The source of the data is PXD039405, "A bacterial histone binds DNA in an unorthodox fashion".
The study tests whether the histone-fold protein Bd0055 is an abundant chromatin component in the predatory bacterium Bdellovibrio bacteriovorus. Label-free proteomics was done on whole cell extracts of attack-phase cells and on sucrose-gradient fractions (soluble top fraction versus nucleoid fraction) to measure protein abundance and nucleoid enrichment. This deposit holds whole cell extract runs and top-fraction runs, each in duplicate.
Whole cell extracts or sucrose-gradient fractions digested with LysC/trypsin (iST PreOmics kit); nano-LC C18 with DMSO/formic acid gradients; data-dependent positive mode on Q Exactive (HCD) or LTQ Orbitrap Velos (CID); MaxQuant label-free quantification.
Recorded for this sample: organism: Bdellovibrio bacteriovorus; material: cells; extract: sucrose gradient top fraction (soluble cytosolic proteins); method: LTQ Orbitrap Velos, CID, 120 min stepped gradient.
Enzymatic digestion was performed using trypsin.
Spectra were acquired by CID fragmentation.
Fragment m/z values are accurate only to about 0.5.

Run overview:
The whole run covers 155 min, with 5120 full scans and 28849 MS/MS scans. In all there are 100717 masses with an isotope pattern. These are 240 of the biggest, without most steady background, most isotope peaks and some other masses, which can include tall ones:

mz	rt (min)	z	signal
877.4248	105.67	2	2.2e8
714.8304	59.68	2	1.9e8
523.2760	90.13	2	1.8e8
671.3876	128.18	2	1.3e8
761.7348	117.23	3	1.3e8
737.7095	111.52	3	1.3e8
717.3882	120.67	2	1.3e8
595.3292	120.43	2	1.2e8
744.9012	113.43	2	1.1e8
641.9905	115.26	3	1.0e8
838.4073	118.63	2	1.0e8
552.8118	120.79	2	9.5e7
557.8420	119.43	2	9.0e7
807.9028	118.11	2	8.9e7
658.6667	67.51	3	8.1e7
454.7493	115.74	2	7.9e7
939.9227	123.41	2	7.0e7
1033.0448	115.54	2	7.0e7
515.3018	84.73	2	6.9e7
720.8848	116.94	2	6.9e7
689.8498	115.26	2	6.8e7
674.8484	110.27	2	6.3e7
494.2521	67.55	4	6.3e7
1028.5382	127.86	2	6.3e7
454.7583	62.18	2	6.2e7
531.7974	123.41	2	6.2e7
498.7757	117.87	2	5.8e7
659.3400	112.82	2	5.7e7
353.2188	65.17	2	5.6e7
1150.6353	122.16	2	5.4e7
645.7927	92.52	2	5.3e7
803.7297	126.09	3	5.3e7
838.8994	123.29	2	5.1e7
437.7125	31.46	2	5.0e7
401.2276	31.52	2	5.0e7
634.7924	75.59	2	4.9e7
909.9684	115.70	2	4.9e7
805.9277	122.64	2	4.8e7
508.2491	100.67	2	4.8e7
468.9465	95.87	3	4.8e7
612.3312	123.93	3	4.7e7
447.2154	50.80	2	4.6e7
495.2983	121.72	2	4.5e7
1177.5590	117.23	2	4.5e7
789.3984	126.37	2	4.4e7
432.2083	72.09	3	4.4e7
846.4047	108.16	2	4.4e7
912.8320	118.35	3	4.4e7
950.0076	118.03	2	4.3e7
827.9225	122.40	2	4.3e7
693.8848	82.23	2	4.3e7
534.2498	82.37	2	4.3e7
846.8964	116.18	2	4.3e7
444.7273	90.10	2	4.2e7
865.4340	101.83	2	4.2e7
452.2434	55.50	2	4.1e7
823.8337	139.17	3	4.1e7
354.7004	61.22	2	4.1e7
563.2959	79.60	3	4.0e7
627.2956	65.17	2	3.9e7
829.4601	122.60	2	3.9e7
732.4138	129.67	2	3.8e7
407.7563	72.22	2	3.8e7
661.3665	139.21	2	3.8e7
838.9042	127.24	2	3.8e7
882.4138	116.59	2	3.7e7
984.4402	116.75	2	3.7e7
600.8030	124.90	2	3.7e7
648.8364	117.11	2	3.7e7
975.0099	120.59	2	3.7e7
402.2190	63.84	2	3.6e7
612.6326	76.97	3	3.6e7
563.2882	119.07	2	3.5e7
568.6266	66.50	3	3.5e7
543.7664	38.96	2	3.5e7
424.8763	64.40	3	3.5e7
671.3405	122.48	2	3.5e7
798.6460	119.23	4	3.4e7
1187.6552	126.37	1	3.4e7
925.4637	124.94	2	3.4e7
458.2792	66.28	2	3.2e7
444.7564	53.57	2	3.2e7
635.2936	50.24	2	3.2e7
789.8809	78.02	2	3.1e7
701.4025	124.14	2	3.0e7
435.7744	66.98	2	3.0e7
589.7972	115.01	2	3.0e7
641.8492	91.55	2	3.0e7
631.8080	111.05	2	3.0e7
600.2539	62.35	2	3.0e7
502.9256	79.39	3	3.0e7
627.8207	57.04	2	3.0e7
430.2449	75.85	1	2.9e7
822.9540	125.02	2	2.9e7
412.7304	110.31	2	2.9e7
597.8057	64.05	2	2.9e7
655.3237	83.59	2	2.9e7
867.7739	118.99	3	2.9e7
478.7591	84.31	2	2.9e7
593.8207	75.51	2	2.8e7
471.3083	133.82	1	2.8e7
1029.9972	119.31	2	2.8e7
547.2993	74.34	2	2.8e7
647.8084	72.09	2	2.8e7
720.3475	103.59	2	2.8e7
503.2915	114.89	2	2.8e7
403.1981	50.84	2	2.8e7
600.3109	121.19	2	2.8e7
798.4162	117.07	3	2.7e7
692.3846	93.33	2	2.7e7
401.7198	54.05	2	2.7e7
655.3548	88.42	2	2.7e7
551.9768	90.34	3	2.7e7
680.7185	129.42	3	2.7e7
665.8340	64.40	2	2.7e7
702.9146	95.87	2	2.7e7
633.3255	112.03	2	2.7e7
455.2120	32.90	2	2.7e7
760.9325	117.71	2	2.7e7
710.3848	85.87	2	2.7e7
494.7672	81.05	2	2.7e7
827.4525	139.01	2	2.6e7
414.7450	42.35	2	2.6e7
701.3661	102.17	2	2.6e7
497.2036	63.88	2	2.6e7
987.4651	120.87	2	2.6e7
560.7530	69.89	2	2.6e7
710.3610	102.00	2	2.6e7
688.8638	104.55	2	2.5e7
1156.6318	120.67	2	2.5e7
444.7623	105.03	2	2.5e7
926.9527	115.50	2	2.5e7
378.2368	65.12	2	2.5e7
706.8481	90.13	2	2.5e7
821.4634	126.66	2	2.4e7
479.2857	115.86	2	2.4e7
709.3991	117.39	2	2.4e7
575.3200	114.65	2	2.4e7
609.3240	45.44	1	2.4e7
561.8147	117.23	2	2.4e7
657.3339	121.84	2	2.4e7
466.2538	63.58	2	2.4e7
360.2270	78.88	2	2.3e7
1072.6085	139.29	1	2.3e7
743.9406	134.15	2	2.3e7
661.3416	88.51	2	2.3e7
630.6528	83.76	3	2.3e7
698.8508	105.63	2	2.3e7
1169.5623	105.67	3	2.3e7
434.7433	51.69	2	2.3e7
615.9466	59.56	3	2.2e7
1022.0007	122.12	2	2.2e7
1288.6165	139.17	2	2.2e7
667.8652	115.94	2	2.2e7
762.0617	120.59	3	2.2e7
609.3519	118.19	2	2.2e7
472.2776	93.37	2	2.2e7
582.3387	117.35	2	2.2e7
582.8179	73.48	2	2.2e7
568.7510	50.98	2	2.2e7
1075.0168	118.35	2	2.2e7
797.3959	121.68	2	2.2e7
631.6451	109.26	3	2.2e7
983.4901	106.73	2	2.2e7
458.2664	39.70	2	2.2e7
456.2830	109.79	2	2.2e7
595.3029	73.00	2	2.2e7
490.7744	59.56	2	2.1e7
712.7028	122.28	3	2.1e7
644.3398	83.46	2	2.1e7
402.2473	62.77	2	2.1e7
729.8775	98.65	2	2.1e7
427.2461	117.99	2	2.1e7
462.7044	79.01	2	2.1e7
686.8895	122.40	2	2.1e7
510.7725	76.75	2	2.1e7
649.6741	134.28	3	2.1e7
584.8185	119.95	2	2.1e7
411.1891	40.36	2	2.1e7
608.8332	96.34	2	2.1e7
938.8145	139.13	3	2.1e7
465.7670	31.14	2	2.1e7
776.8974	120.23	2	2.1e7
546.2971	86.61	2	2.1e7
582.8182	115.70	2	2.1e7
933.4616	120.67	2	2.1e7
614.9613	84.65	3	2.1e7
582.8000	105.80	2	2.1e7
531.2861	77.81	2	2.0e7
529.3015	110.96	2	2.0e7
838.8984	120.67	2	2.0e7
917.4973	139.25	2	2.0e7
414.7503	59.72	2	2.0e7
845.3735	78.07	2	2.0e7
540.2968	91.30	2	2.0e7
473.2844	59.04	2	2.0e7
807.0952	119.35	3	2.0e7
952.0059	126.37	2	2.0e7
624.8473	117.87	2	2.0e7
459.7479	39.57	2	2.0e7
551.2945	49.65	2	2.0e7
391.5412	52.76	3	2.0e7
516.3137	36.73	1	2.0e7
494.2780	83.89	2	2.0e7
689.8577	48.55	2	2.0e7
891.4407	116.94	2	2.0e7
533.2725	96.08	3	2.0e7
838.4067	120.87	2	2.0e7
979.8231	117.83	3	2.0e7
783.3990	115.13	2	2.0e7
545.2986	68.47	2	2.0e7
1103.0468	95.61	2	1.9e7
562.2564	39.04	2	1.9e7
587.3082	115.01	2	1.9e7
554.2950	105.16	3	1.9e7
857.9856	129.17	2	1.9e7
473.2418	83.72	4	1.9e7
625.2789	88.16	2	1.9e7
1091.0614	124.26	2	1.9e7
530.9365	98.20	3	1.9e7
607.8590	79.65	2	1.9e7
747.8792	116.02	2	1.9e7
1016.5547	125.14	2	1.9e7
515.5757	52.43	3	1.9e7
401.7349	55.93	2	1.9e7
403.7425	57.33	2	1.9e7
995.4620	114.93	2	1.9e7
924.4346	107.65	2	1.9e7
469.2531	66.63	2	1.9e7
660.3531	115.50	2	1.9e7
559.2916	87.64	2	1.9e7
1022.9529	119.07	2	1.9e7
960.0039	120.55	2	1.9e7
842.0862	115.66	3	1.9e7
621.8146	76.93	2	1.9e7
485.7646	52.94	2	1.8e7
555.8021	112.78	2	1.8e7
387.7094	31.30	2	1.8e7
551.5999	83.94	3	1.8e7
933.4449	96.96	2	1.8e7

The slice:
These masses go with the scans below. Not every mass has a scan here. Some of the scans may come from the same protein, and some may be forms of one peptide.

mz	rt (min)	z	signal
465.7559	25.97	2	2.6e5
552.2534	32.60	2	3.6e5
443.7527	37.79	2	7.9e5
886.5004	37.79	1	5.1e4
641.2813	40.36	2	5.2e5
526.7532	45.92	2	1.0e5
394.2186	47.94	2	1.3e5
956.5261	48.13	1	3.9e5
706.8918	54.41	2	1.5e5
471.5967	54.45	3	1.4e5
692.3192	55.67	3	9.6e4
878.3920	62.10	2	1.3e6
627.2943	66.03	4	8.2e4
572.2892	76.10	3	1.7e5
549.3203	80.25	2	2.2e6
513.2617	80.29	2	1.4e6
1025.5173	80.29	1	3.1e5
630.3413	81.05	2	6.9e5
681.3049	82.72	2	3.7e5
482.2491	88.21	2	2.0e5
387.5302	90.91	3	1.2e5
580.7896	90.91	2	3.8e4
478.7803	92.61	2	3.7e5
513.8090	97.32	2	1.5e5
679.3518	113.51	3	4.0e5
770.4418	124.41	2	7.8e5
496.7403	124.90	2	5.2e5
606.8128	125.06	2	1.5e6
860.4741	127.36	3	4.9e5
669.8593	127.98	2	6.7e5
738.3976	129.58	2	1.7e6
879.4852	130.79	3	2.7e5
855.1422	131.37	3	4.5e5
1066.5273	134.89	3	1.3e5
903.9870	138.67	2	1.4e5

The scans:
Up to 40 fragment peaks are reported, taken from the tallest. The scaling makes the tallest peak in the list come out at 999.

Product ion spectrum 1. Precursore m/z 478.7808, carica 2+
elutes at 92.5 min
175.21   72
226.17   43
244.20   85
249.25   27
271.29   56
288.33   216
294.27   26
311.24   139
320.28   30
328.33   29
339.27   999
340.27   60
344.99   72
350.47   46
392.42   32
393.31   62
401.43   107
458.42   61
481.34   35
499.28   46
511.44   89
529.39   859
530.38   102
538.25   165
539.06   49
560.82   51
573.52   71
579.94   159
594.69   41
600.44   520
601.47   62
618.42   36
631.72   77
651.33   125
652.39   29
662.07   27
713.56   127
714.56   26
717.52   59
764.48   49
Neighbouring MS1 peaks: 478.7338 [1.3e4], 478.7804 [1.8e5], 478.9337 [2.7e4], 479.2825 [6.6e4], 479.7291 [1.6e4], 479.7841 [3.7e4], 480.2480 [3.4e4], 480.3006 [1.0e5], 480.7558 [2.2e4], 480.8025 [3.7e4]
What it could be:
- ENLAAGLLR [0.99]
Source protein: Putative N6-adenine-specific DNA methylase (Bd0946, Q6MPB2)
Peak annotations: y1 (175.21), y2 (288.33), y3 (401.43), y4 (458.42), y5 (529.39), y6 (600.44), y7 (713.56), b2 (244.20), b5 (499.28), y2-NH3 (271.29), y5-H2O (511.44), b2-H2O (226.17), b3-H2O (339.27), b5-H2O (481.34), b6-H2O (538.25), b7-H2O (651.33), b8-H2O (764.48), y5 isotope (530.38), b6-H2O isotope (539.06), y6 isotope (601.47), y7 isotope (714.56)

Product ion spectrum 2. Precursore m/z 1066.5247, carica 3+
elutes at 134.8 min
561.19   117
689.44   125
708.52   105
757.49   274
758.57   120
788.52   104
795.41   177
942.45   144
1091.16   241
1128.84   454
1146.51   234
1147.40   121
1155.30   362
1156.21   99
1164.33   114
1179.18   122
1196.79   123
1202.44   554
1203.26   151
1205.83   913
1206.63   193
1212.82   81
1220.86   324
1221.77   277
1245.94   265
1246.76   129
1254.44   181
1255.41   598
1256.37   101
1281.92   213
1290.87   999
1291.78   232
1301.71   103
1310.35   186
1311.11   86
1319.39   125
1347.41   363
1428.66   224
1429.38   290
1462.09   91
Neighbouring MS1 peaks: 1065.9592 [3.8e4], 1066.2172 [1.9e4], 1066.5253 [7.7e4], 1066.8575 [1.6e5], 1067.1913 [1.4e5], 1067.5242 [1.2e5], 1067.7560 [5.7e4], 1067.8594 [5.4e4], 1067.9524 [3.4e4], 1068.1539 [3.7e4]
What it could be:
- DLIYIAVTQEDEDSNVHSLLFSFPTTDK [0.90]
Source protein: Putative periplasmic protease (Bd1271, Q6MNI3)
Peak annotations: y5 (561.19), y6 (708.52), y7 (795.41), y8 (942.45), y19^2 (1091.16), y20^2 (1155.30), y21^2 (1205.83), y23^2 (1290.87), y24^2 (1347.41), y25^2 (1428.66), b6 (689.44), b7 (788.52), b10 (1146.51), b20^2 (1128.84), b21^2 (1202.44), b23^2 (1319.39), b23-H2O^2 (1310.35), b22^2 or y22-H2O^2 (1245.94), y22^2 or y11 (1255.41), b10 isotope (1147.40)

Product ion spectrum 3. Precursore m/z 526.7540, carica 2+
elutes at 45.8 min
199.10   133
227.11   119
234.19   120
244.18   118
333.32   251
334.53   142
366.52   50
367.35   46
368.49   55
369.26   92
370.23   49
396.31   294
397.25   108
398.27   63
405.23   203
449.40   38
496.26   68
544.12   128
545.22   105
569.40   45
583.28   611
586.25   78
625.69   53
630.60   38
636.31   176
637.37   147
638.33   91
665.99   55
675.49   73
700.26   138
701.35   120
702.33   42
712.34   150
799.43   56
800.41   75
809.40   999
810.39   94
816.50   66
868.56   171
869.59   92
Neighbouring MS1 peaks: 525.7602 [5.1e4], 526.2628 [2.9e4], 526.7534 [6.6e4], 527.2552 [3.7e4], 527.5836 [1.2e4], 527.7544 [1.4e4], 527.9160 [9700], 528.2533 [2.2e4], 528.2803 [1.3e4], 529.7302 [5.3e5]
What it could be:
- SGVPESYASR [0.99]
Source protein: Uncharacterized protein (Bd1909, Q6MLU5)
Peak annotations: y3 (333.32), y4 (496.26), y5 (583.28), y6 (712.34), y7 (809.40), y7^2 (405.23), b3 (244.18), b3-NH3 (227.11), y7 isotope (810.39)

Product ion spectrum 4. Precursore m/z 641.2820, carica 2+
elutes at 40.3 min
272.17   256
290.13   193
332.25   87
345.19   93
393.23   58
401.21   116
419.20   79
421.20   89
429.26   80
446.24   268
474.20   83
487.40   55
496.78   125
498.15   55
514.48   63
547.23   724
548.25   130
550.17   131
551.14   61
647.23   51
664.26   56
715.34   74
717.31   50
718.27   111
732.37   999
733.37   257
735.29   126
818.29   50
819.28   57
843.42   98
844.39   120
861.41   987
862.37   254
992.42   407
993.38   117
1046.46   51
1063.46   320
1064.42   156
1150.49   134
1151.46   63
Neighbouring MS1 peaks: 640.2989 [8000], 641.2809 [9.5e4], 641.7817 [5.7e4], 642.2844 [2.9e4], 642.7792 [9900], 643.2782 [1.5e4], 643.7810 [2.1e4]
What it could be:
- MSAMENATNNAK [0.99]
Source protein: ATP synthase gamma chain (atpG, Q6MGM6)
Peak annotations: y3 (332.25), y4 (446.24), y5 (547.23), y7 (732.37), y8 (861.41), y9 (992.42), y9^2 (496.78), y10 (1063.46), y11 (1150.49), b3 (290.13), b4 (421.20), b5 (550.17), b6 (664.26), b7 (735.29), b10 (1064.42), y4-NH3 (429.26), y7-NH3 (715.34), y8-H2O (843.42), y8-NH3 (844.39), b3-H2O (272.17), b6-NH3 (647.23), b7-H2O (717.31), b7-NH3 (718.27), b8-H2O (818.29), b8-NH3 (819.28), a4 (393.23), y5 isotope (548.25), b5 isotope (551.14), y7 isotope (733.37), y8 isotope (862.37), y9 isotope (993.38), y11 isotope (1151.46)

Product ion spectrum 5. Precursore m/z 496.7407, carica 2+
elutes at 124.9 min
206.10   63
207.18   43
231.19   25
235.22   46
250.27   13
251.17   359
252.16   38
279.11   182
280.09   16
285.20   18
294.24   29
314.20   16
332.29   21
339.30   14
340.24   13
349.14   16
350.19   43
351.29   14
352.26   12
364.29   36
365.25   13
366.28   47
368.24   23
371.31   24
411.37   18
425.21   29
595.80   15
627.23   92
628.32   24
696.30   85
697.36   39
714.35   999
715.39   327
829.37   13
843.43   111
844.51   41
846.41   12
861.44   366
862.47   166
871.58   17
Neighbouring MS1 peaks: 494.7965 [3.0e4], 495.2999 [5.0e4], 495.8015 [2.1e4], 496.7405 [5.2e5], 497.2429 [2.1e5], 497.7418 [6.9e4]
What it could be:
- MFSWFFK [0.99]
Source protein: Cell shape-determining protein MreB (mreB, Q6MMA0)
Peak annotations: y2 (294.24), y4 (627.23), y5 (714.35), y6 (861.44), b2 (279.11), b3 (366.28), b6 (846.41), y5-H2O (696.30), y6-H2O (843.43), a2 (251.17), y4 isotope (628.32), y5 isotope (715.39), y6 isotope (862.47)

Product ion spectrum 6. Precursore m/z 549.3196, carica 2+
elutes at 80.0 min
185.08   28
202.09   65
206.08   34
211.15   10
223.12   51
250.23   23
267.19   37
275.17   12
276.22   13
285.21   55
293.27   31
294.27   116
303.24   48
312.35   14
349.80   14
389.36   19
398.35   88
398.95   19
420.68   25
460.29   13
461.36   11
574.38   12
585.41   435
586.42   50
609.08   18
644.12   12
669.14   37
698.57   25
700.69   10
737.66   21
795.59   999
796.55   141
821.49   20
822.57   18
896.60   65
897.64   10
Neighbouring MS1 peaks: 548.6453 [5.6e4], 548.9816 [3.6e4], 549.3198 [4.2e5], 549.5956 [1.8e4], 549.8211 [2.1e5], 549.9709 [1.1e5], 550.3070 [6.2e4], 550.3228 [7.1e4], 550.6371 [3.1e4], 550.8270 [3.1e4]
What it could be:
- NSTPIPVITR [0.99]
Source protein: Uncharacterized protein (B9G79_01970, A0A1Z3N4L7)
Peak annotations: y2 (276.22), y3 (389.36), y5 (585.41), y5^2 (293.27), y6 (698.57), y7 (795.59), y7^2 (398.35), y8 (896.60), b2 (202.09), b3 (303.24), b2-NH3 (185.08), b3-H2O (285.21), y5 isotope (586.42), y7 isotope (796.55), y8 isotope (897.64)

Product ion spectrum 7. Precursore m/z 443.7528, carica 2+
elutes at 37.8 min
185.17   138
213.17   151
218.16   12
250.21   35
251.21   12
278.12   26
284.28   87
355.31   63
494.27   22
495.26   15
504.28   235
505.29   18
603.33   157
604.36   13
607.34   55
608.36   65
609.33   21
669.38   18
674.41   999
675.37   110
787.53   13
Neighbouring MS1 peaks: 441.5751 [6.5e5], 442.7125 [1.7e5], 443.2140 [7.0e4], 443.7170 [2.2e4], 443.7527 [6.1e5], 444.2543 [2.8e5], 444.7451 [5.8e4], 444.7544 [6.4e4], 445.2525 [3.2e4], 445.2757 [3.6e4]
What it could be:
- VIAVGNDAK [0.99]
Source protein: Cell shape-determining protein MreB (mreB, Q6MMA0)
Peak annotations: y2 (218.16), y5 (504.28), y6 (603.33), y7 (674.41), b2 (213.17), b3 (284.28), b7 (669.38), a2 (185.17), a4 (355.31), y5 isotope (505.29), y6 isotope (604.36), y7 isotope (675.37)

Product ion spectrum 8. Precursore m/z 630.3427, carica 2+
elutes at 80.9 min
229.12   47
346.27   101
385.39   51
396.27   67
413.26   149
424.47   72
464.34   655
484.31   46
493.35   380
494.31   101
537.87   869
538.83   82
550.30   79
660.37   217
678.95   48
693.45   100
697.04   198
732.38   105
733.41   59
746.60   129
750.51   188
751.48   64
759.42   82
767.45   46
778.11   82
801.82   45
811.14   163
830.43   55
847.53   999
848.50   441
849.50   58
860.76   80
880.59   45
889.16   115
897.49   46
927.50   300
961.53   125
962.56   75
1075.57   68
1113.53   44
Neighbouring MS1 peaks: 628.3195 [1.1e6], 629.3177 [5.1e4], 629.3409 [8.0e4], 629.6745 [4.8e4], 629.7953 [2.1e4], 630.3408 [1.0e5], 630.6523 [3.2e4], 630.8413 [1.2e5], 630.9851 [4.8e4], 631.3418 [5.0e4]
What it could be:
- LANNPGSIFAQK [0.99]
Source protein: Cell shape-determining protein MreB (mreB, Q6MMA0)
Peak annotations: y3 (346.27), y4 (493.35), y6 (693.45), y7 (750.51), y8 (847.53), y8^2 (424.47), y9 (961.53), y10 (1075.57), b4 (413.26), b8 (767.45), b11 (1113.53), y7-H2O (732.38), y8-NH3 (830.43), b4-NH3 (396.27), b6-NH3 (550.30), b9-NH3 (897.49), a4 (385.39), y4 isotope (494.31), y7 isotope (751.48), y8 isotope (848.50), y9 isotope (962.56)

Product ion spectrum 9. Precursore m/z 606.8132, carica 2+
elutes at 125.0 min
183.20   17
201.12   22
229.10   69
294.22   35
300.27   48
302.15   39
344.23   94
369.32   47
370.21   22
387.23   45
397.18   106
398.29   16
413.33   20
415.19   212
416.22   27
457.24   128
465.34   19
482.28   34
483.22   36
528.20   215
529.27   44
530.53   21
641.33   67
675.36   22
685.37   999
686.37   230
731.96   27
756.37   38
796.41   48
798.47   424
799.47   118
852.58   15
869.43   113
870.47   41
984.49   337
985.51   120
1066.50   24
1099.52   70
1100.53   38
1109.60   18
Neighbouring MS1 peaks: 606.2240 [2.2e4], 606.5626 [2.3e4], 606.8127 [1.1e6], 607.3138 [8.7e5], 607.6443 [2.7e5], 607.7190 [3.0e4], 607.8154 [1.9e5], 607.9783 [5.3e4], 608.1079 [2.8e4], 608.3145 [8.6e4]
What it could be:
- LDDAIIDYFK [0.99]
Source protein: Cell shape-determining protein MreB (mreB, Q6MMA0)
Peak annotations: y2 (294.22), y3 (457.24), y5 (685.37), y6 (798.47), y7 (869.43), y8 (984.49), y9 (1099.52), b2 (229.10), b3 (344.23), b4 (415.19), b5 (528.20), b6 (641.33), b7 (756.37), b9 (1066.50), b4-H2O (397.18), a2 (201.12), a4 (387.23), b4-H2O isotope (398.29), b4 isotope (416.22), b5 isotope (529.27), y5 isotope (686.37), y6 isotope (799.47), y7 isotope (870.47), y8 isotope (985.51), y9 isotope (1100.53)

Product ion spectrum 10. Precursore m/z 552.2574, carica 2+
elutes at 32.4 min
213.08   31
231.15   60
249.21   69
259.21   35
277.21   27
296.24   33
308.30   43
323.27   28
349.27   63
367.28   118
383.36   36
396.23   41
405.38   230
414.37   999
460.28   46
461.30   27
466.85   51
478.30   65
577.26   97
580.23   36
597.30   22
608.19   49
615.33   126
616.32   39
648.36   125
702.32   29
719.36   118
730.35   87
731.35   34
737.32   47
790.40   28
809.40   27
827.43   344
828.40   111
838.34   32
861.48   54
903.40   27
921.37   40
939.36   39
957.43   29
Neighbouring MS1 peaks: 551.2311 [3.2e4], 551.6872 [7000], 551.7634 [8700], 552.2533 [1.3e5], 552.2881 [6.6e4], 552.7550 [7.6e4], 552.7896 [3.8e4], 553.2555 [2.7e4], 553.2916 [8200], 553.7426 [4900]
What it could be:
- EFPDHETTK [0.99]
Source protein: Putative periplasmic protease (Bd1271, Q6MNI3)
Peak annotations: y3 (349.27), y4 (478.30), y5 (615.33), y5^2 (308.30), y6 (730.35), y7 (827.43), y7^2 (414.37), b2 (277.21), y4-H2O (460.28), y5-H2O (597.30), y7-H2O (809.40), y7-H2O^2 (405.38), b2-H2O (259.21), b5-H2O (608.19), b6-H2O (737.32), b7-H2O (838.34), b8-H2O (939.36), a2 (249.21), y5 isotope (616.32), y6 isotope (731.35), y7 isotope (828.40)

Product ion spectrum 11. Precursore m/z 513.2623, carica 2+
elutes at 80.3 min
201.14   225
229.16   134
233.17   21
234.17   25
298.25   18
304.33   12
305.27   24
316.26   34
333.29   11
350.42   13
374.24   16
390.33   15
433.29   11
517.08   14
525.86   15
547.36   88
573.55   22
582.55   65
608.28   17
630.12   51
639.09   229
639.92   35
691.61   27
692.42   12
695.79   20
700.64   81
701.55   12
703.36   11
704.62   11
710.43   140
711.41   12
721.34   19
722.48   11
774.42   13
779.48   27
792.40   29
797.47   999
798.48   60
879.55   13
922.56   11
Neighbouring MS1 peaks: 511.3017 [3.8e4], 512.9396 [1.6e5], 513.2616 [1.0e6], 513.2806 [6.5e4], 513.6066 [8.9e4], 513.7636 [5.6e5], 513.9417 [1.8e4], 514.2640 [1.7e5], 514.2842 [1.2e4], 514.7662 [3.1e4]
What it could be:
- DISYELASK [0.99]
Source protein: ATP synthase gamma chain (atpG, Q6MGM6)
Peak annotations: y2 (234.17), y3 (305.27), y5 (547.36), y6 (710.43), y7 (797.47), b2 (229.16), b3 (316.26), b5 (608.28), b6 (721.34), b7 (792.40), y7-H2O (779.48), a2 (201.14), y6 isotope (711.41), b6 isotope (722.48), y7 isotope (798.48)

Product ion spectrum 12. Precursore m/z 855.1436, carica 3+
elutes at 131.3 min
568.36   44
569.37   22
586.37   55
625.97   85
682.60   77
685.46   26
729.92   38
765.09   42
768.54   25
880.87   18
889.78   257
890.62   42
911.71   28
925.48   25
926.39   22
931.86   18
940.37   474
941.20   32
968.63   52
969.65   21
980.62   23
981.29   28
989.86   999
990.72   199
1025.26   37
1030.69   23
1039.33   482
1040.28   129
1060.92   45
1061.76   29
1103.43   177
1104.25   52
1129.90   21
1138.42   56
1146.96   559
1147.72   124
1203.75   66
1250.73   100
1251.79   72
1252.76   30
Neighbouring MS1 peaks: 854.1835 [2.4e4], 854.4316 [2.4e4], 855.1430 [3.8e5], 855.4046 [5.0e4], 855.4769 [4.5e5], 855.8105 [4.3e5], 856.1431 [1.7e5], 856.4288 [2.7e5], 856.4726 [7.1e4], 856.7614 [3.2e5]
What it could be:
- SAISQVVTAETLLPIDLGMTTFKK [0.90]
Source protein: ATP synthase gamma chain (atpG, Q6MGM6)
Peak annotations: y8 (925.48), y11 (1250.73), y11^2 (625.97), y12^2 (682.60), y16^2 (889.78), y17^2 (940.37), y18^2 (989.86), y19^2 (1039.33), y20^2 (1103.43), y21^2 (1146.96), b6 (586.37), b7 (685.46), b8-H2O (768.54), b10-H2O (968.63), b10-H2O isotope (969.65), y11 isotope (1251.79)

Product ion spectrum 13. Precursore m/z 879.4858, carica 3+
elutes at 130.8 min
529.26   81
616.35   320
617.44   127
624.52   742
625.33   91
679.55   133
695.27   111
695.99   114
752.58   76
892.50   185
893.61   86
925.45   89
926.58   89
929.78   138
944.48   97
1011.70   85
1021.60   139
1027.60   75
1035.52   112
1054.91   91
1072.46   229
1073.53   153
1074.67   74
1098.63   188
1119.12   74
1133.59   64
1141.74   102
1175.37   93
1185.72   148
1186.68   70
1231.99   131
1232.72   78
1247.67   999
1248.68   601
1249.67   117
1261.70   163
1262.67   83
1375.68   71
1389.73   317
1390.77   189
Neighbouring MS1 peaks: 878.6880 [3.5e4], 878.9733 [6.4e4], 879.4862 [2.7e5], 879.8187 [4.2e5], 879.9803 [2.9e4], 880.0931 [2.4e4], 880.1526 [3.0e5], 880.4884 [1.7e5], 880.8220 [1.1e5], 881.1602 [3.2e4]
What it could be:
- ILKPVLDFTAYQPEELYSQILR [0.99]
Source protein: Putative N6-adenine-specific DNA methylase (Bd0946, Q6MPB2)
Peak annotations: y4 (529.26), y5 (616.35), y7 (892.50), y8 (1021.60), y10 (1247.67), y10^2 (624.52), y11 (1375.68), y19^2 (1141.74), b8 (926.58), b9 (1027.60), b10 (1098.63), b11 (1261.70), b12 (1389.73), b12^2 (695.27), b18^2 (1054.91), b20^2 (1175.37), b21^2 (1231.99), y9-NH3 (1133.59), y11-H2O^2 (679.55), b16^2 or y15^2 (929.78), y5 isotope (617.44), y7 isotope (893.61), y10 isotope (1248.68), b11 isotope (1262.67), b12 isotope (1390.77)

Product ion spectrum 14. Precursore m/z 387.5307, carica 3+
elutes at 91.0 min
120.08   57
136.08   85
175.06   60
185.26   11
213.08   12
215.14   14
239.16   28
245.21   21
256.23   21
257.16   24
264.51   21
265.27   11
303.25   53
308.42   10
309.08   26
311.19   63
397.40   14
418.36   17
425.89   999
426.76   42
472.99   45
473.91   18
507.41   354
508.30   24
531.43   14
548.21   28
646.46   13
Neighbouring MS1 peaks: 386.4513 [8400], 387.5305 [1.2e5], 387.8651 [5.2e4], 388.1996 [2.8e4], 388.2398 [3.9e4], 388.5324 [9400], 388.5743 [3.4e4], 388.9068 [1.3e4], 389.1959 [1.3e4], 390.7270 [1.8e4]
What it could be:
- FYGFDIDKR [0.99]
Source protein: Putative N6-adenine-specific DNA methylase (Bd0946, Q6MPB2)
Peak annotations: y1 (175.06), y2 (303.25), y4 (531.43), y5 (646.46), y7^2 (425.89), y8^2 (507.41), b2 (311.19), imm Y (136.08)

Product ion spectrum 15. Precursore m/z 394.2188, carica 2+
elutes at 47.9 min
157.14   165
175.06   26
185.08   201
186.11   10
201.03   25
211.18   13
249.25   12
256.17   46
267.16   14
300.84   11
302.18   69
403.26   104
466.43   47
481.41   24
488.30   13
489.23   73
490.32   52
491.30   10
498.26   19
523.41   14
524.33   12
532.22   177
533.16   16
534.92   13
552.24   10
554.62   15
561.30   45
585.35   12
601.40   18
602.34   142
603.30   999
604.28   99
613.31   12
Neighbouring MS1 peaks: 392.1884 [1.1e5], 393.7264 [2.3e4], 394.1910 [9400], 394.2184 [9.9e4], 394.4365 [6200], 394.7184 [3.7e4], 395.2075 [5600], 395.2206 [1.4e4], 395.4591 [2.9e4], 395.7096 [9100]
What it could be:
- ALAEIDR [0.99]
Source protein: Uncharacterized protein (Bd1909, Q6MLU5)
Peak annotations: y1 (175.06), y3 (403.26), y4 (532.22), y5 (603.30), y5^2 (302.18), b2 (185.08), b3 (256.17), a2 (157.14), y4 isotope (533.16), y5 isotope (604.28)

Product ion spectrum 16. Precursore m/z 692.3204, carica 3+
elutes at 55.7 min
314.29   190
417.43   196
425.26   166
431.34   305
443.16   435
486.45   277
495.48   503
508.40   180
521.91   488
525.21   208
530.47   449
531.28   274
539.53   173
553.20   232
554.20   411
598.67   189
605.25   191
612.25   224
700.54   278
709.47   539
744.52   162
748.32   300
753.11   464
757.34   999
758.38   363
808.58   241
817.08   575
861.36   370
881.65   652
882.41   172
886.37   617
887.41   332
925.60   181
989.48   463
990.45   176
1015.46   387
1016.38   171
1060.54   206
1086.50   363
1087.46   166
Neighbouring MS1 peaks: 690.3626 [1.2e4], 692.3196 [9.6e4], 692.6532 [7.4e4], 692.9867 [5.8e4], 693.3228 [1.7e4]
What it could be:
- YRQGENLQAEEVSQESAH [0.99]
Source protein: Putative periplasmic protease (Bd1271, Q6MNI3)
Peak annotations: y3 (314.29), y4 (443.16), y7 (757.34), y8 (886.37), y9 (1015.46), y9^2 (508.40), y10 (1086.50), b6 (748.32), b7 (861.36), b7^2 (431.34), b8 (989.48), b8^2 (495.48), b9 (1060.54), b12^2 (709.47), b13^2 (753.11), b14^2 (817.08), b15^2 (881.65), y4-H2O (425.26), y5-H2O (553.20), b9-H2O^2 (521.91), b12-H2O^2 (700.54), y7 isotope (758.38), y8 isotope (887.41), b8 isotope (990.45), y9 isotope (1016.38), y10 isotope (1087.46)

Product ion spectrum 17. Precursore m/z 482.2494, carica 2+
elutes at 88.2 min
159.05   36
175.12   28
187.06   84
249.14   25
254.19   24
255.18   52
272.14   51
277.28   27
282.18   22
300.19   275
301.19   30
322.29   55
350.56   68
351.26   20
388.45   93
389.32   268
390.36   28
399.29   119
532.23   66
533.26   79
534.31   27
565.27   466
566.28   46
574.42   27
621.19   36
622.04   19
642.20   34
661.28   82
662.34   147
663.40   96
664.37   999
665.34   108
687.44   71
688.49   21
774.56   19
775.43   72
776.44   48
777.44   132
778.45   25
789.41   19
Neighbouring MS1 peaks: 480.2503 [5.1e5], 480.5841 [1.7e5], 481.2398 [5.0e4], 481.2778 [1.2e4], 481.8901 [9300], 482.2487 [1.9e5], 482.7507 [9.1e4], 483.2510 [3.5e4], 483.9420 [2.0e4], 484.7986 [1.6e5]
What it could be:
- DAIVDQFR [0.99]
Source protein: Putative N6-adenine-specific DNA methylase (Bd0946, Q6MPB2)
Peak annotations: y1 (175.12), y2 (322.29), y4 (565.27), y5 (664.37), y6 (777.44), y6^2 (389.32), b2 (187.06), b3 (300.19), b4 (399.29), b6 (642.20), b7 (789.41), b3-H2O (282.18), a2 (159.05), a3 (272.14), y4 isotope (566.28), y5 isotope (665.34), y6 isotope (778.45)

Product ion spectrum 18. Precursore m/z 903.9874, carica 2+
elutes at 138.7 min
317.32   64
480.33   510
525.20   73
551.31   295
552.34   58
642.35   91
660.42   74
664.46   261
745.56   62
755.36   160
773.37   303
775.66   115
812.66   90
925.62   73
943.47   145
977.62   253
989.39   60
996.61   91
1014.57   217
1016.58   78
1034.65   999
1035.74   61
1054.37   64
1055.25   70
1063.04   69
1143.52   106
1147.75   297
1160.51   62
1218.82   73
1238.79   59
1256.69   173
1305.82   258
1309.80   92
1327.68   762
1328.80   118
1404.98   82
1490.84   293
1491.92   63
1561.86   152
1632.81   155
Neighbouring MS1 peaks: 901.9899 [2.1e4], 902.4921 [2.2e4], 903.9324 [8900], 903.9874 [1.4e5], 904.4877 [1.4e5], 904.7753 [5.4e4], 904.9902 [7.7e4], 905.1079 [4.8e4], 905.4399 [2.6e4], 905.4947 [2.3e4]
What it could be:
- DSSLVSAIGLAELAYAAR [0.99]
Source protein: Putative glutamine transport system permease protein GlnP (glnP, Q6MPM4)
Peak annotations: y3 (317.32), y4 (480.33), y5 (551.31), y6 (664.46), y9 (977.62), y10 (1034.65), y11 (1147.75), y12 (1218.82), y13 (1305.82), y14 (1404.98), b7 (660.42), b8 (773.37), b10 (943.47), b11 (1014.57), b12 (1143.52), b13 (1256.69), b14 (1327.68), b15 (1490.84), b16 (1561.86), b17 (1632.81), y10-H2O (1016.58), b7-H2O (642.35), b8-H2O (755.36), b10-H2O (925.62), b11-H2O (996.61), b13-H2O (1238.79), b14-H2O (1309.80), a8 (745.56), y5 isotope (552.34), y10 isotope (1035.74), b14 isotope (1328.80), b15 isotope (1491.92)

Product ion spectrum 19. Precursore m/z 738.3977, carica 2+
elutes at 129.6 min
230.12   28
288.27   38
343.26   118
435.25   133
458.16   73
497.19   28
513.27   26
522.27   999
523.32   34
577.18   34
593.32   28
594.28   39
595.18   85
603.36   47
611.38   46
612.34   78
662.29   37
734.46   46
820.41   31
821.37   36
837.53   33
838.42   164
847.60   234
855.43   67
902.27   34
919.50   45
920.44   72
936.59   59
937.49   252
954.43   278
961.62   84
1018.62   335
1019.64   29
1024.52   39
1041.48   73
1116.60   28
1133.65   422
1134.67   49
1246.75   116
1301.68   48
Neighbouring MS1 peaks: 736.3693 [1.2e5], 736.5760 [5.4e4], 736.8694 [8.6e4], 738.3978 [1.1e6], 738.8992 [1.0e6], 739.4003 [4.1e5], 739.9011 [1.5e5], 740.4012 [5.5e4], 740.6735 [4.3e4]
What it could be:
- NDLDGNILVSFIR [0.99]
Source protein: Putative periplasmic protease (Bd1271, Q6MNI3)
Peak annotations: y2 (288.27), y3 (435.25), y4 (522.27), y6 (734.46), y7 (847.60), y8 (961.62), y9 (1018.62), y10 (1133.65), y11 (1246.75), b2 (230.12), b3 (343.26), b4 (458.16), b8 (855.43), b9 (954.43), b10 (1041.48), b12 (1301.68), y5-H2O (603.36), y10-NH3 (1116.60), b5-H2O (497.19), b6-H2O (611.38), b6-NH3 (612.34), b8-H2O (837.53), b8-NH3 (838.42), b9-H2O (936.59), b9-NH3 (937.49), b10-NH3 (1024.52), y4 isotope (523.32), y9 isotope (1019.64), y10 isotope (1134.67)

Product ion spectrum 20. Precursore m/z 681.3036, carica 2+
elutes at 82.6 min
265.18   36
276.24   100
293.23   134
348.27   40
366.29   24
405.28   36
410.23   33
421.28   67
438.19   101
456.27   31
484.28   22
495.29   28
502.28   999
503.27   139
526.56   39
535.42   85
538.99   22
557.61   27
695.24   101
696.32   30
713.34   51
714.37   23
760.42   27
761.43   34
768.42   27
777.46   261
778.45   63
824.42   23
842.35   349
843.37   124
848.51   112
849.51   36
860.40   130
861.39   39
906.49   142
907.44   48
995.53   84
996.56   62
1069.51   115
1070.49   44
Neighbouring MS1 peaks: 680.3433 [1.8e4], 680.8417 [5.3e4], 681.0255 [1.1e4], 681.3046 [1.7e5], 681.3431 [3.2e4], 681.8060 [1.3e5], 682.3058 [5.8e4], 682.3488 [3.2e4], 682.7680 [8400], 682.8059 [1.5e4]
What it could be:
- EYYEQFPETR [0.99]
Source protein: Uncharacterized protein (Bd0183, Q6MRA8)
Peak annotations: y2 (276.24), y3 (405.28), y4 (502.28), y6 (777.46), y7 (906.49), y8 (1069.51), y8^2 (535.42), b2 (293.23), b3 (456.27), b5 (713.34), b6 (860.40), y4-H2O (484.28), y6-NH3 (760.42), b3-H2O (438.19), b5-H2O (695.24), b6-H2O (842.35), a2 (265.18), y4 isotope (503.27), b5 isotope (714.37), y6 isotope (778.45), b6 isotope (861.39), y7 isotope (907.44), y8 isotope (1070.49)

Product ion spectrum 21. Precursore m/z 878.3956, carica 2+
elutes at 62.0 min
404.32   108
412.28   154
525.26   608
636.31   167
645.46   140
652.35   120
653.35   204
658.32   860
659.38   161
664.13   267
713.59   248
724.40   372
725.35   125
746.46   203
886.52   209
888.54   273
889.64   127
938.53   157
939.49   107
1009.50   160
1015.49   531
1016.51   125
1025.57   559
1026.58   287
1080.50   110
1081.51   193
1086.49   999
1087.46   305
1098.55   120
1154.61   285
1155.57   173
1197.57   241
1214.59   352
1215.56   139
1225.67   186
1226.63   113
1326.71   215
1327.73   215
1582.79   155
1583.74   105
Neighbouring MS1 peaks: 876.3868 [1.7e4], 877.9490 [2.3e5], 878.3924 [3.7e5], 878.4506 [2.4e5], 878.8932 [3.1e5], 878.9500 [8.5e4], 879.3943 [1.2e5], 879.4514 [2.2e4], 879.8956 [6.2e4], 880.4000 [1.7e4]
Relative to scan 16, this peptide measures about 319.16 Da lighter. The peaks in common include scan 16's y8, y9 and y10.
What it could be:
- QGENLQAEEVSQESAH [0.90]
Source protein: Putative periplasmic protease (Bd1271, Q6MNI3)
Peak annotations: y6 (658.32), y8 (886.52), y9 (1015.49), y10 (1086.49), y11 (1214.59), b10 (1098.55), y11-NH3 (1197.57), b4-NH3 (412.28), b5-NH3 (525.26), b6-H2O (652.35), b6-NH3 (653.35), b7-NH3 (724.40), b10-H2O (1080.50), b10-NH3 (1081.51), b15-H2O (1582.79), y6 isotope (659.38), b7-NH3 isotope (725.35), y9 isotope (1016.51), y10 isotope (1087.46), y11 isotope (1215.56)

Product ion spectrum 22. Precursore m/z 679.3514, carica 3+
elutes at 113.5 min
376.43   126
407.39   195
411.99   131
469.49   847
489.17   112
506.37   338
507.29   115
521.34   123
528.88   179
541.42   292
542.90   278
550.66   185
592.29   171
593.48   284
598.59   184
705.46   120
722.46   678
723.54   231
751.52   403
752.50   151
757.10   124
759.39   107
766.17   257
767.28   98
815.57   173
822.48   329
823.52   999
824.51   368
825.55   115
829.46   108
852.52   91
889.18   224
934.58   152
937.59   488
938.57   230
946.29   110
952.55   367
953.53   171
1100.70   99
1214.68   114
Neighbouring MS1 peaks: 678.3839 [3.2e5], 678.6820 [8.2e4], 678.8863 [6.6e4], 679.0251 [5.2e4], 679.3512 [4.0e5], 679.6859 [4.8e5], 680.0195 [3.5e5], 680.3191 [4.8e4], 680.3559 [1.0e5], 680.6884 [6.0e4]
What it could be:
- PIRDGVIADFETSEVM[Oxidation]LK [0.99]
Source protein: Cell shape-determining protein MreB (mreB, Q6MMA0)
Peak annotations: y3 (407.39), y4 (506.37), y6 (722.46), y7 (823.52), y8 (952.55), y9^2 (550.66), y10 (1214.68), b7 (751.52), b7^2 (376.43), b8 (822.48), b8^2 (411.99), b9 (937.59), b9^2 (469.49), b10^2 (542.90), b14^2 (766.17), b15^2 (815.57), b16^2 (889.18), y6-NH3 (705.46), y8-H2O (934.58), y9-H2O^2 (541.42), b5-H2O (521.34), b14-H2O^2 (757.10), y4 isotope (507.29), b7 isotope (752.50), y7 isotope (824.51), b9 isotope (938.57), y8 isotope (953.53)

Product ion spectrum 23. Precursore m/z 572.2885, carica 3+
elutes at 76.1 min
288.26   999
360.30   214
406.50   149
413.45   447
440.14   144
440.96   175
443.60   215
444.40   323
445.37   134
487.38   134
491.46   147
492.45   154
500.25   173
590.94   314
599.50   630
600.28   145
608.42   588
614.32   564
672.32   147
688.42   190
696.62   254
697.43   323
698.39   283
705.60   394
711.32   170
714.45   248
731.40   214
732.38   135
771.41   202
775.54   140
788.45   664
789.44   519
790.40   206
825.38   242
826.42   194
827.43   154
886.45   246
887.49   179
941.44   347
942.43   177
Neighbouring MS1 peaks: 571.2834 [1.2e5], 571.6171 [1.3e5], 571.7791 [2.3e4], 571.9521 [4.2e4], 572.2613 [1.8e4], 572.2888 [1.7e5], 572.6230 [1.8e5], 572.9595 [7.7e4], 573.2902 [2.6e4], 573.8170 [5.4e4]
What it could be:
- FGVRPDVDNTNPDLR [0.90]
Source protein: Putative N6-adenine-specific DNA methylase (Bd0946, Q6MPB2)
Peak annotations: y2 (288.26), y4 (500.25), y5 (614.32), b6 (672.32), b7 (771.41), b8 (886.45), b8^2 (443.60), b11^2 (608.42), b13^2 (714.45), b11-H2O^2 (599.50), b8 isotope (887.49)

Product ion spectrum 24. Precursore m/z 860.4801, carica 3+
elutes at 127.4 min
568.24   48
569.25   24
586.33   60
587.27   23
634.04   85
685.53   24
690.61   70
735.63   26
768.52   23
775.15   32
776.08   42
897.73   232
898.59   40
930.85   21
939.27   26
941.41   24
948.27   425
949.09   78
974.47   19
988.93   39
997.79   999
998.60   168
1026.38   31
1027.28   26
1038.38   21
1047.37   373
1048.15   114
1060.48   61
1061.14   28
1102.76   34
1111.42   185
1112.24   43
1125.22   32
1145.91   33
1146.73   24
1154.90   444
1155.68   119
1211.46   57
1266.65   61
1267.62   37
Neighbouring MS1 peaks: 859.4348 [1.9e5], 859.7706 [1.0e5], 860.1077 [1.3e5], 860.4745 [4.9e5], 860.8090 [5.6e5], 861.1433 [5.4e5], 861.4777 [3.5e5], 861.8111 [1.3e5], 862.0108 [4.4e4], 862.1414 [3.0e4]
Relative to scan 12, this peptide measures about 16.01 Da heavier. Recurring here: scan 12's b6 and b7. Shifted by that mass, divided by the ion's charge: scan 12's y8 to 941.41, y11 to 1266.65, y11^2 to 634.04, y12^2 to 690.61, y16^2 to 897.73.
What it could be:
- SAISQVVTAETLLPIDLGM[Oxidation]TTFKK [0.90]
Source protein: ATP synthase gamma chain (atpG, Q6MGM6)
Peak annotations: y8 (941.41), y11 (1266.65), y11^2 (634.04), y12^2 (690.61), y16^2 (897.73), y17^2 (948.27), y18^2 (997.79), y19^2 (1047.37), y20^2 (1111.42), y21^2 (1154.90), y22^2 (1211.46), b6 (586.33), b7 (685.53), b6-H2O (568.24), b8-H2O (768.52), b6 isotope (587.27), y11 isotope (1267.62)

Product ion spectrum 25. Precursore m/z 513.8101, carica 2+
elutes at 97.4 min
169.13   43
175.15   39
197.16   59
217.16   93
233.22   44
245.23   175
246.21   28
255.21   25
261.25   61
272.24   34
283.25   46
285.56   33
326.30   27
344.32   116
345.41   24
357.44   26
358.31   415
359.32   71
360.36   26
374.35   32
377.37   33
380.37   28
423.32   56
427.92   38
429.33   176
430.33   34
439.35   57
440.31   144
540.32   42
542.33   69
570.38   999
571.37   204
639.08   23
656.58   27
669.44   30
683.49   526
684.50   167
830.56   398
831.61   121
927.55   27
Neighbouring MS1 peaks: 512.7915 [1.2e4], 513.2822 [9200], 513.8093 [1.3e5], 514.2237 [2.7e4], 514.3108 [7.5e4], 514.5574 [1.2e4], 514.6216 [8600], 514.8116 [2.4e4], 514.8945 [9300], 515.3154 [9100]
What it could be:
- VPFILPANR [0.99]
Source protein: Uncharacterized protein (Bd0183, Q6MRA8)
Peak annotations: y1 (175.15), y5 (570.38), y6 (683.49), y7 (830.56), y8 (927.55), b2 (197.16), b3 (344.32), y2-NH3 (272.24), b3-H2O (326.30), b4-H2O (439.35), a2 (169.13), a4 (429.33), y4-NH3 or b4-NH3 (440.31), y5 isotope (571.37), y6 isotope (684.50), y7 isotope (831.61)

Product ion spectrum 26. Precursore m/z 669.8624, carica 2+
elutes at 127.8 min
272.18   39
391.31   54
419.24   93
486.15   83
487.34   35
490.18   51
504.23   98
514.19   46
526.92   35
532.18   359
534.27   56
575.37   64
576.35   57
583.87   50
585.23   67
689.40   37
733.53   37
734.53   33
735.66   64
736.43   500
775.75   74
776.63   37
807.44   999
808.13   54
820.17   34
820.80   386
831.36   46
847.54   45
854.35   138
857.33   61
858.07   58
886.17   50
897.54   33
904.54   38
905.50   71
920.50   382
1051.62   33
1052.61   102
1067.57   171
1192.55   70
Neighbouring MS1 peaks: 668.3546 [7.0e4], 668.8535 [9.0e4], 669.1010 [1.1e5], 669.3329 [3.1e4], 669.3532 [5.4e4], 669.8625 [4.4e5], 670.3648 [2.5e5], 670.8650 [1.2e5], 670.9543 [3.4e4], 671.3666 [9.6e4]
What it could be:
- GDVFIAPFTLMK [0.99]
Source protein: Uncharacterized protein (Bd0183, Q6MRA8)
Peak annotations: y3 (391.31), y6 (736.43), y7 (807.44), y8 (920.50), y9 (1067.57), y9^2 (534.27), y10^2 (583.87), b3 (272.18), b4 (419.24), b5 (532.18), b8 (847.54), b11 (1192.55), b5-H2O (514.19), b6-H2O (585.23), a5 (504.23)

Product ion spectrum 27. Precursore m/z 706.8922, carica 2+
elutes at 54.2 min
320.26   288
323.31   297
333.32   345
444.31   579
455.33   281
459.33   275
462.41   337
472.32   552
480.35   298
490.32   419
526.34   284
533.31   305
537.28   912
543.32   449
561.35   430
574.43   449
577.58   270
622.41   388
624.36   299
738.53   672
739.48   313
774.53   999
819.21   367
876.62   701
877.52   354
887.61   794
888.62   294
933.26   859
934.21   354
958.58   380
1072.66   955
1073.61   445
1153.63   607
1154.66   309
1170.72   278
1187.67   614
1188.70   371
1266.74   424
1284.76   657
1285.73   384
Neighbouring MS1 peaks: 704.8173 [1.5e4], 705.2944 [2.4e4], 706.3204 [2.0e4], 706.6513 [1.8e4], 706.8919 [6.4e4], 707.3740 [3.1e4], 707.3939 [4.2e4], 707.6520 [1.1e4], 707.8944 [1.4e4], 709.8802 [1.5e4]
What it could be:
- KPDNALVTGQELK [0.99]
Source protein: Lipoprotein (Bd1594, Q6MMN2)
Peak annotations: y5 (574.43), y7 (774.53), y8 (887.61), y8^2 (444.31), y9 (958.58), y10 (1072.66), y11 (1187.67), y12 (1284.76), b4 (455.33), b5 (526.34), b6^2 (320.26), b7 (738.53), b11 (1153.63), b11^2 (577.58), b12 (1266.74), y11-NH3 (1170.72), b3-H2O (323.31), b7 isotope (739.48), y8 isotope (888.62), y10 isotope (1073.61), b11 isotope (1154.66), y11 isotope (1188.70), y12 isotope (1285.73)

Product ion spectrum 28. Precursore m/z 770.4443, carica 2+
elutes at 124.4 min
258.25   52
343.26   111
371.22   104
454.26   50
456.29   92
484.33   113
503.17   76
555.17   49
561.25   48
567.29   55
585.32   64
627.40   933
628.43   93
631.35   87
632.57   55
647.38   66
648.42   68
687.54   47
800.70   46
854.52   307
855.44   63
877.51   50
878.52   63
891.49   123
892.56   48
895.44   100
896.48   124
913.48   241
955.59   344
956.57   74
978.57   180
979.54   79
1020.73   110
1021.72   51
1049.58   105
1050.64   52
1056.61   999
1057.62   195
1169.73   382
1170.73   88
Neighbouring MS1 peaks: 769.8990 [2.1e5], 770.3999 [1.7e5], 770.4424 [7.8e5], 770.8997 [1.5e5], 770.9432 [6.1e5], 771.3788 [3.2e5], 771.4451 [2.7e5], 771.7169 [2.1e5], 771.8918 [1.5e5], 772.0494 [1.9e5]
What it could be:
- AEGLITTNLPELLR [0.99]
Source protein: Uncharacterized protein (Bd0183, Q6MRA8)
Peak annotations: y5 (627.40), y7 (854.52), y8 (955.59), y9 (1056.61), y10 (1169.73), b3 (258.25), b4 (371.22), b5 (484.33), b6 (585.32), b9 (913.48), b6-H2O (567.29), b9-H2O (895.44), b9-NH3 (896.48), a4 (343.26), a5 (456.29), y5 isotope (628.43), y7 isotope (855.44), y8 isotope (956.57), y9 isotope (1057.62), y10 isotope (1170.73)

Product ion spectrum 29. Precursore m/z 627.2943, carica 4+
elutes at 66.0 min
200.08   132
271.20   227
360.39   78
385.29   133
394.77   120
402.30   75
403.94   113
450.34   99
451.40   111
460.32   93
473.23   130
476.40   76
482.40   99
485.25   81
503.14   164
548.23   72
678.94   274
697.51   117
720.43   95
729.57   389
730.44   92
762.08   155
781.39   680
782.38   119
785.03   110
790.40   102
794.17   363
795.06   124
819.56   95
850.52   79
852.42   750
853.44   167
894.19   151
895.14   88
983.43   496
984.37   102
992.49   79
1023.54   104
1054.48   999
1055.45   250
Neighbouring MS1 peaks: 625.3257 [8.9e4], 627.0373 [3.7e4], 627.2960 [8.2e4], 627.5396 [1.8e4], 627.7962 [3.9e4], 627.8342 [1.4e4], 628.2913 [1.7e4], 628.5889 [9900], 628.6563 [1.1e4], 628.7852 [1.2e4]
What it could be:
- HLDHSESLETYTEERM[Oxidation]AEVGR selected as M+1 [0.90]
Source protein: Ribosome-associated protein Y (PSrp-1, Q6MPK4)
Peak annotations: y4 (460.32), y8^2 (482.40), y11^2 (678.94), y12^2 (729.57), y13^2 (794.17), y14^2 (850.52), y15^2 (894.19), y20^3 (790.40), b4 (503.14), b6^2 (360.39), b7^2 (403.94), b17^2 (1023.54), y13-H2O^2 (785.03), b4-H2O (485.25)

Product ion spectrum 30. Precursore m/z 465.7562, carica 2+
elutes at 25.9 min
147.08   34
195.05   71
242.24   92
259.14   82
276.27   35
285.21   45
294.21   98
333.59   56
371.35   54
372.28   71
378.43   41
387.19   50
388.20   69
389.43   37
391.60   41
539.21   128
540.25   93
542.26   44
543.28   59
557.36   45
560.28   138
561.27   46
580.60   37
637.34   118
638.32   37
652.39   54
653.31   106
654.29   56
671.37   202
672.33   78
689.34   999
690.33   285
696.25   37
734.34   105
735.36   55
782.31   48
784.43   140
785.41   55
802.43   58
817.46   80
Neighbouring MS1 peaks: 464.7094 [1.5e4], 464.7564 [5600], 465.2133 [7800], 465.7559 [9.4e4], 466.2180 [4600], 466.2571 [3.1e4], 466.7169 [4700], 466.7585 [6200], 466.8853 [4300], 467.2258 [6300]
What it could be:
- LKEEHFK [0.75]
Peak annotations: y1 (147.08), y2 (294.21), y4 (560.28), y5 (689.34), y6 (817.46), b2 (242.24), b3 (371.35), b5 (637.34), b6 (784.43), y2-H2O (276.27), y4-H2O (542.26), y4-NH3 (543.28), y5-H2O (671.37), y4 isotope (561.27), b5 isotope (638.32), y5 isotope (690.33), b6 isotope (785.41)

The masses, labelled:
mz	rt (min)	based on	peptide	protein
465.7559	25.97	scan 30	LKEEHFK (uncertain)	-
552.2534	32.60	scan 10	EFPDHETTK	Putative periplasmic protease (Q6MNI3)
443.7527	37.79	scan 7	VIAVGNDAK	mreB
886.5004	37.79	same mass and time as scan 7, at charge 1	VIAVGNDAK	mreB
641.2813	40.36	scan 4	MSAMENATNNAK	atpG
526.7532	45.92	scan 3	SGVPESYASR	Uncharacterized protein (Q6MLU5)
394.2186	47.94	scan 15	ALAEIDR	Uncharacterized protein (Q6MLU5)
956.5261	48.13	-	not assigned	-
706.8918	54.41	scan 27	KPDNALVTGQELK	Lipoprotein (Q6MMN2)
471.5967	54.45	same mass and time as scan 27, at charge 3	KPDNALVTGQELK	Lipoprotein (Q6MMN2)
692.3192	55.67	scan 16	YRQGENLQAEEVSQESAH	Putative periplasmic protease (Q6MNI3)
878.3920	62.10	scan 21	QGENLQAEEVSQESAH	Putative periplasmic protease (Q6MNI3)
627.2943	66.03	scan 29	HLDHSESLETYTEERM[Oxidation]AEVGR selected as M+1	PSrp-1
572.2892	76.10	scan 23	FGVRPDVDNTNPDLR	Putative N6-adenine-specific DNA methylase (Q6MPB2)
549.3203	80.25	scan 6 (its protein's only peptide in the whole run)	NSTPIPVITR	Uncharacterized protein (A0A1Z3N4L7) (rests on one peptide)
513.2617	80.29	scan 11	DISYELASK	atpG
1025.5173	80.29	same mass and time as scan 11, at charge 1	DISYELASK	atpG
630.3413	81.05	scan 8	LANNPGSIFAQK	mreB
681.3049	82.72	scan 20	EYYEQFPETR	Uncharacterized protein (Q6MRA8)
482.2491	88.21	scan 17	DAIVDQFR	Putative N6-adenine-specific DNA methylase (Q6MPB2)
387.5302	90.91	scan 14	FYGFDIDKR	Putative N6-adenine-specific DNA methylase (Q6MPB2)
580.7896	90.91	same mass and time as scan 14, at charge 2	FYGFDIDKR	Putative N6-adenine-specific DNA methylase (Q6MPB2)
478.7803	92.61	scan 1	ENLAAGLLR	Putative N6-adenine-specific DNA methylase (Q6MPB2)
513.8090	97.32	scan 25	VPFILPANR	Uncharacterized protein (Q6MRA8)
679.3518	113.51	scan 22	PIRDGVIADFETSEVM[Oxidation]LK	mreB
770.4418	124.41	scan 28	AEGLITTNLPELLR	Uncharacterized protein (Q6MRA8)
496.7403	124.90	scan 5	MFSWFFK	mreB
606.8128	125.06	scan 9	LDDAIIDYFK	mreB
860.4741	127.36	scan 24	SAISQVVTAETLLPIDLGM[Oxidation]TTFKK	atpG
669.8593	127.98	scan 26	GDVFIAPFTLMK	Uncharacterized protein (Q6MRA8)
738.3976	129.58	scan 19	NDLDGNILVSFIR	Putative periplasmic protease (Q6MNI3)
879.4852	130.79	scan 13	ILKPVLDFTAYQPEELYSQILR	Putative N6-adenine-specific DNA methylase (Q6MPB2)
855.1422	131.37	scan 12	SAISQVVTAETLLPIDLGMTTFKK	atpG
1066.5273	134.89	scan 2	DLIYIAVTQEDEDSNVHSLLFSFPTTDK	Putative periplasmic protease (Q6MNI3)
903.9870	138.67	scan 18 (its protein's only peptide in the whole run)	DSSLVSAIGLAELAYAAR	glnP (rests on one peptide)

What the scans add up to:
- Scans 1, 13, 14, 17 and 23: 5 peptides of Putative N6-adenine-specific DNA methylase (Bd0946, Q6MPB2). These scans cover residues 57-78, 114-121, 124-138, 175-183 and 255-263 of its 374 residues.
- Scans 2, 10, 16, 19 and 21: 5 peptides of Putative periplasmic protease (Bd1271, Q6MNI3). These scans cover residues 221-270 and 276-293 of its 293 residues.
- Scans 3 and 15: 2 peptides of Uncharacterized protein (Bd1909, Q6MLU5). These scans cover residues 43-52 and 82-88 of its 102 residues.
- Scans 4, 11, 12 and 24: 3 peptides of ATP synthase gamma chain (atpG, Q6MGM6). These scans cover residues 143-151, 177-200 and 250-261 of its 295 residues.
- Scans 5, 7, 8, 9 and 22: 5 peptides of Cell shape-determining protein MreB (mreB, Q6MMA0). These scans cover residues 1-7, 54-62, 65-94 and 195-204 of its 347 residues.
- Scans 20, 25, 26 and 28: 4 peptides of Uncharacterized protein (Bd0183, Q6MRA8). These scans cover residues 84-92, 138-147, 224-235 and 273-286 of its 294 residues.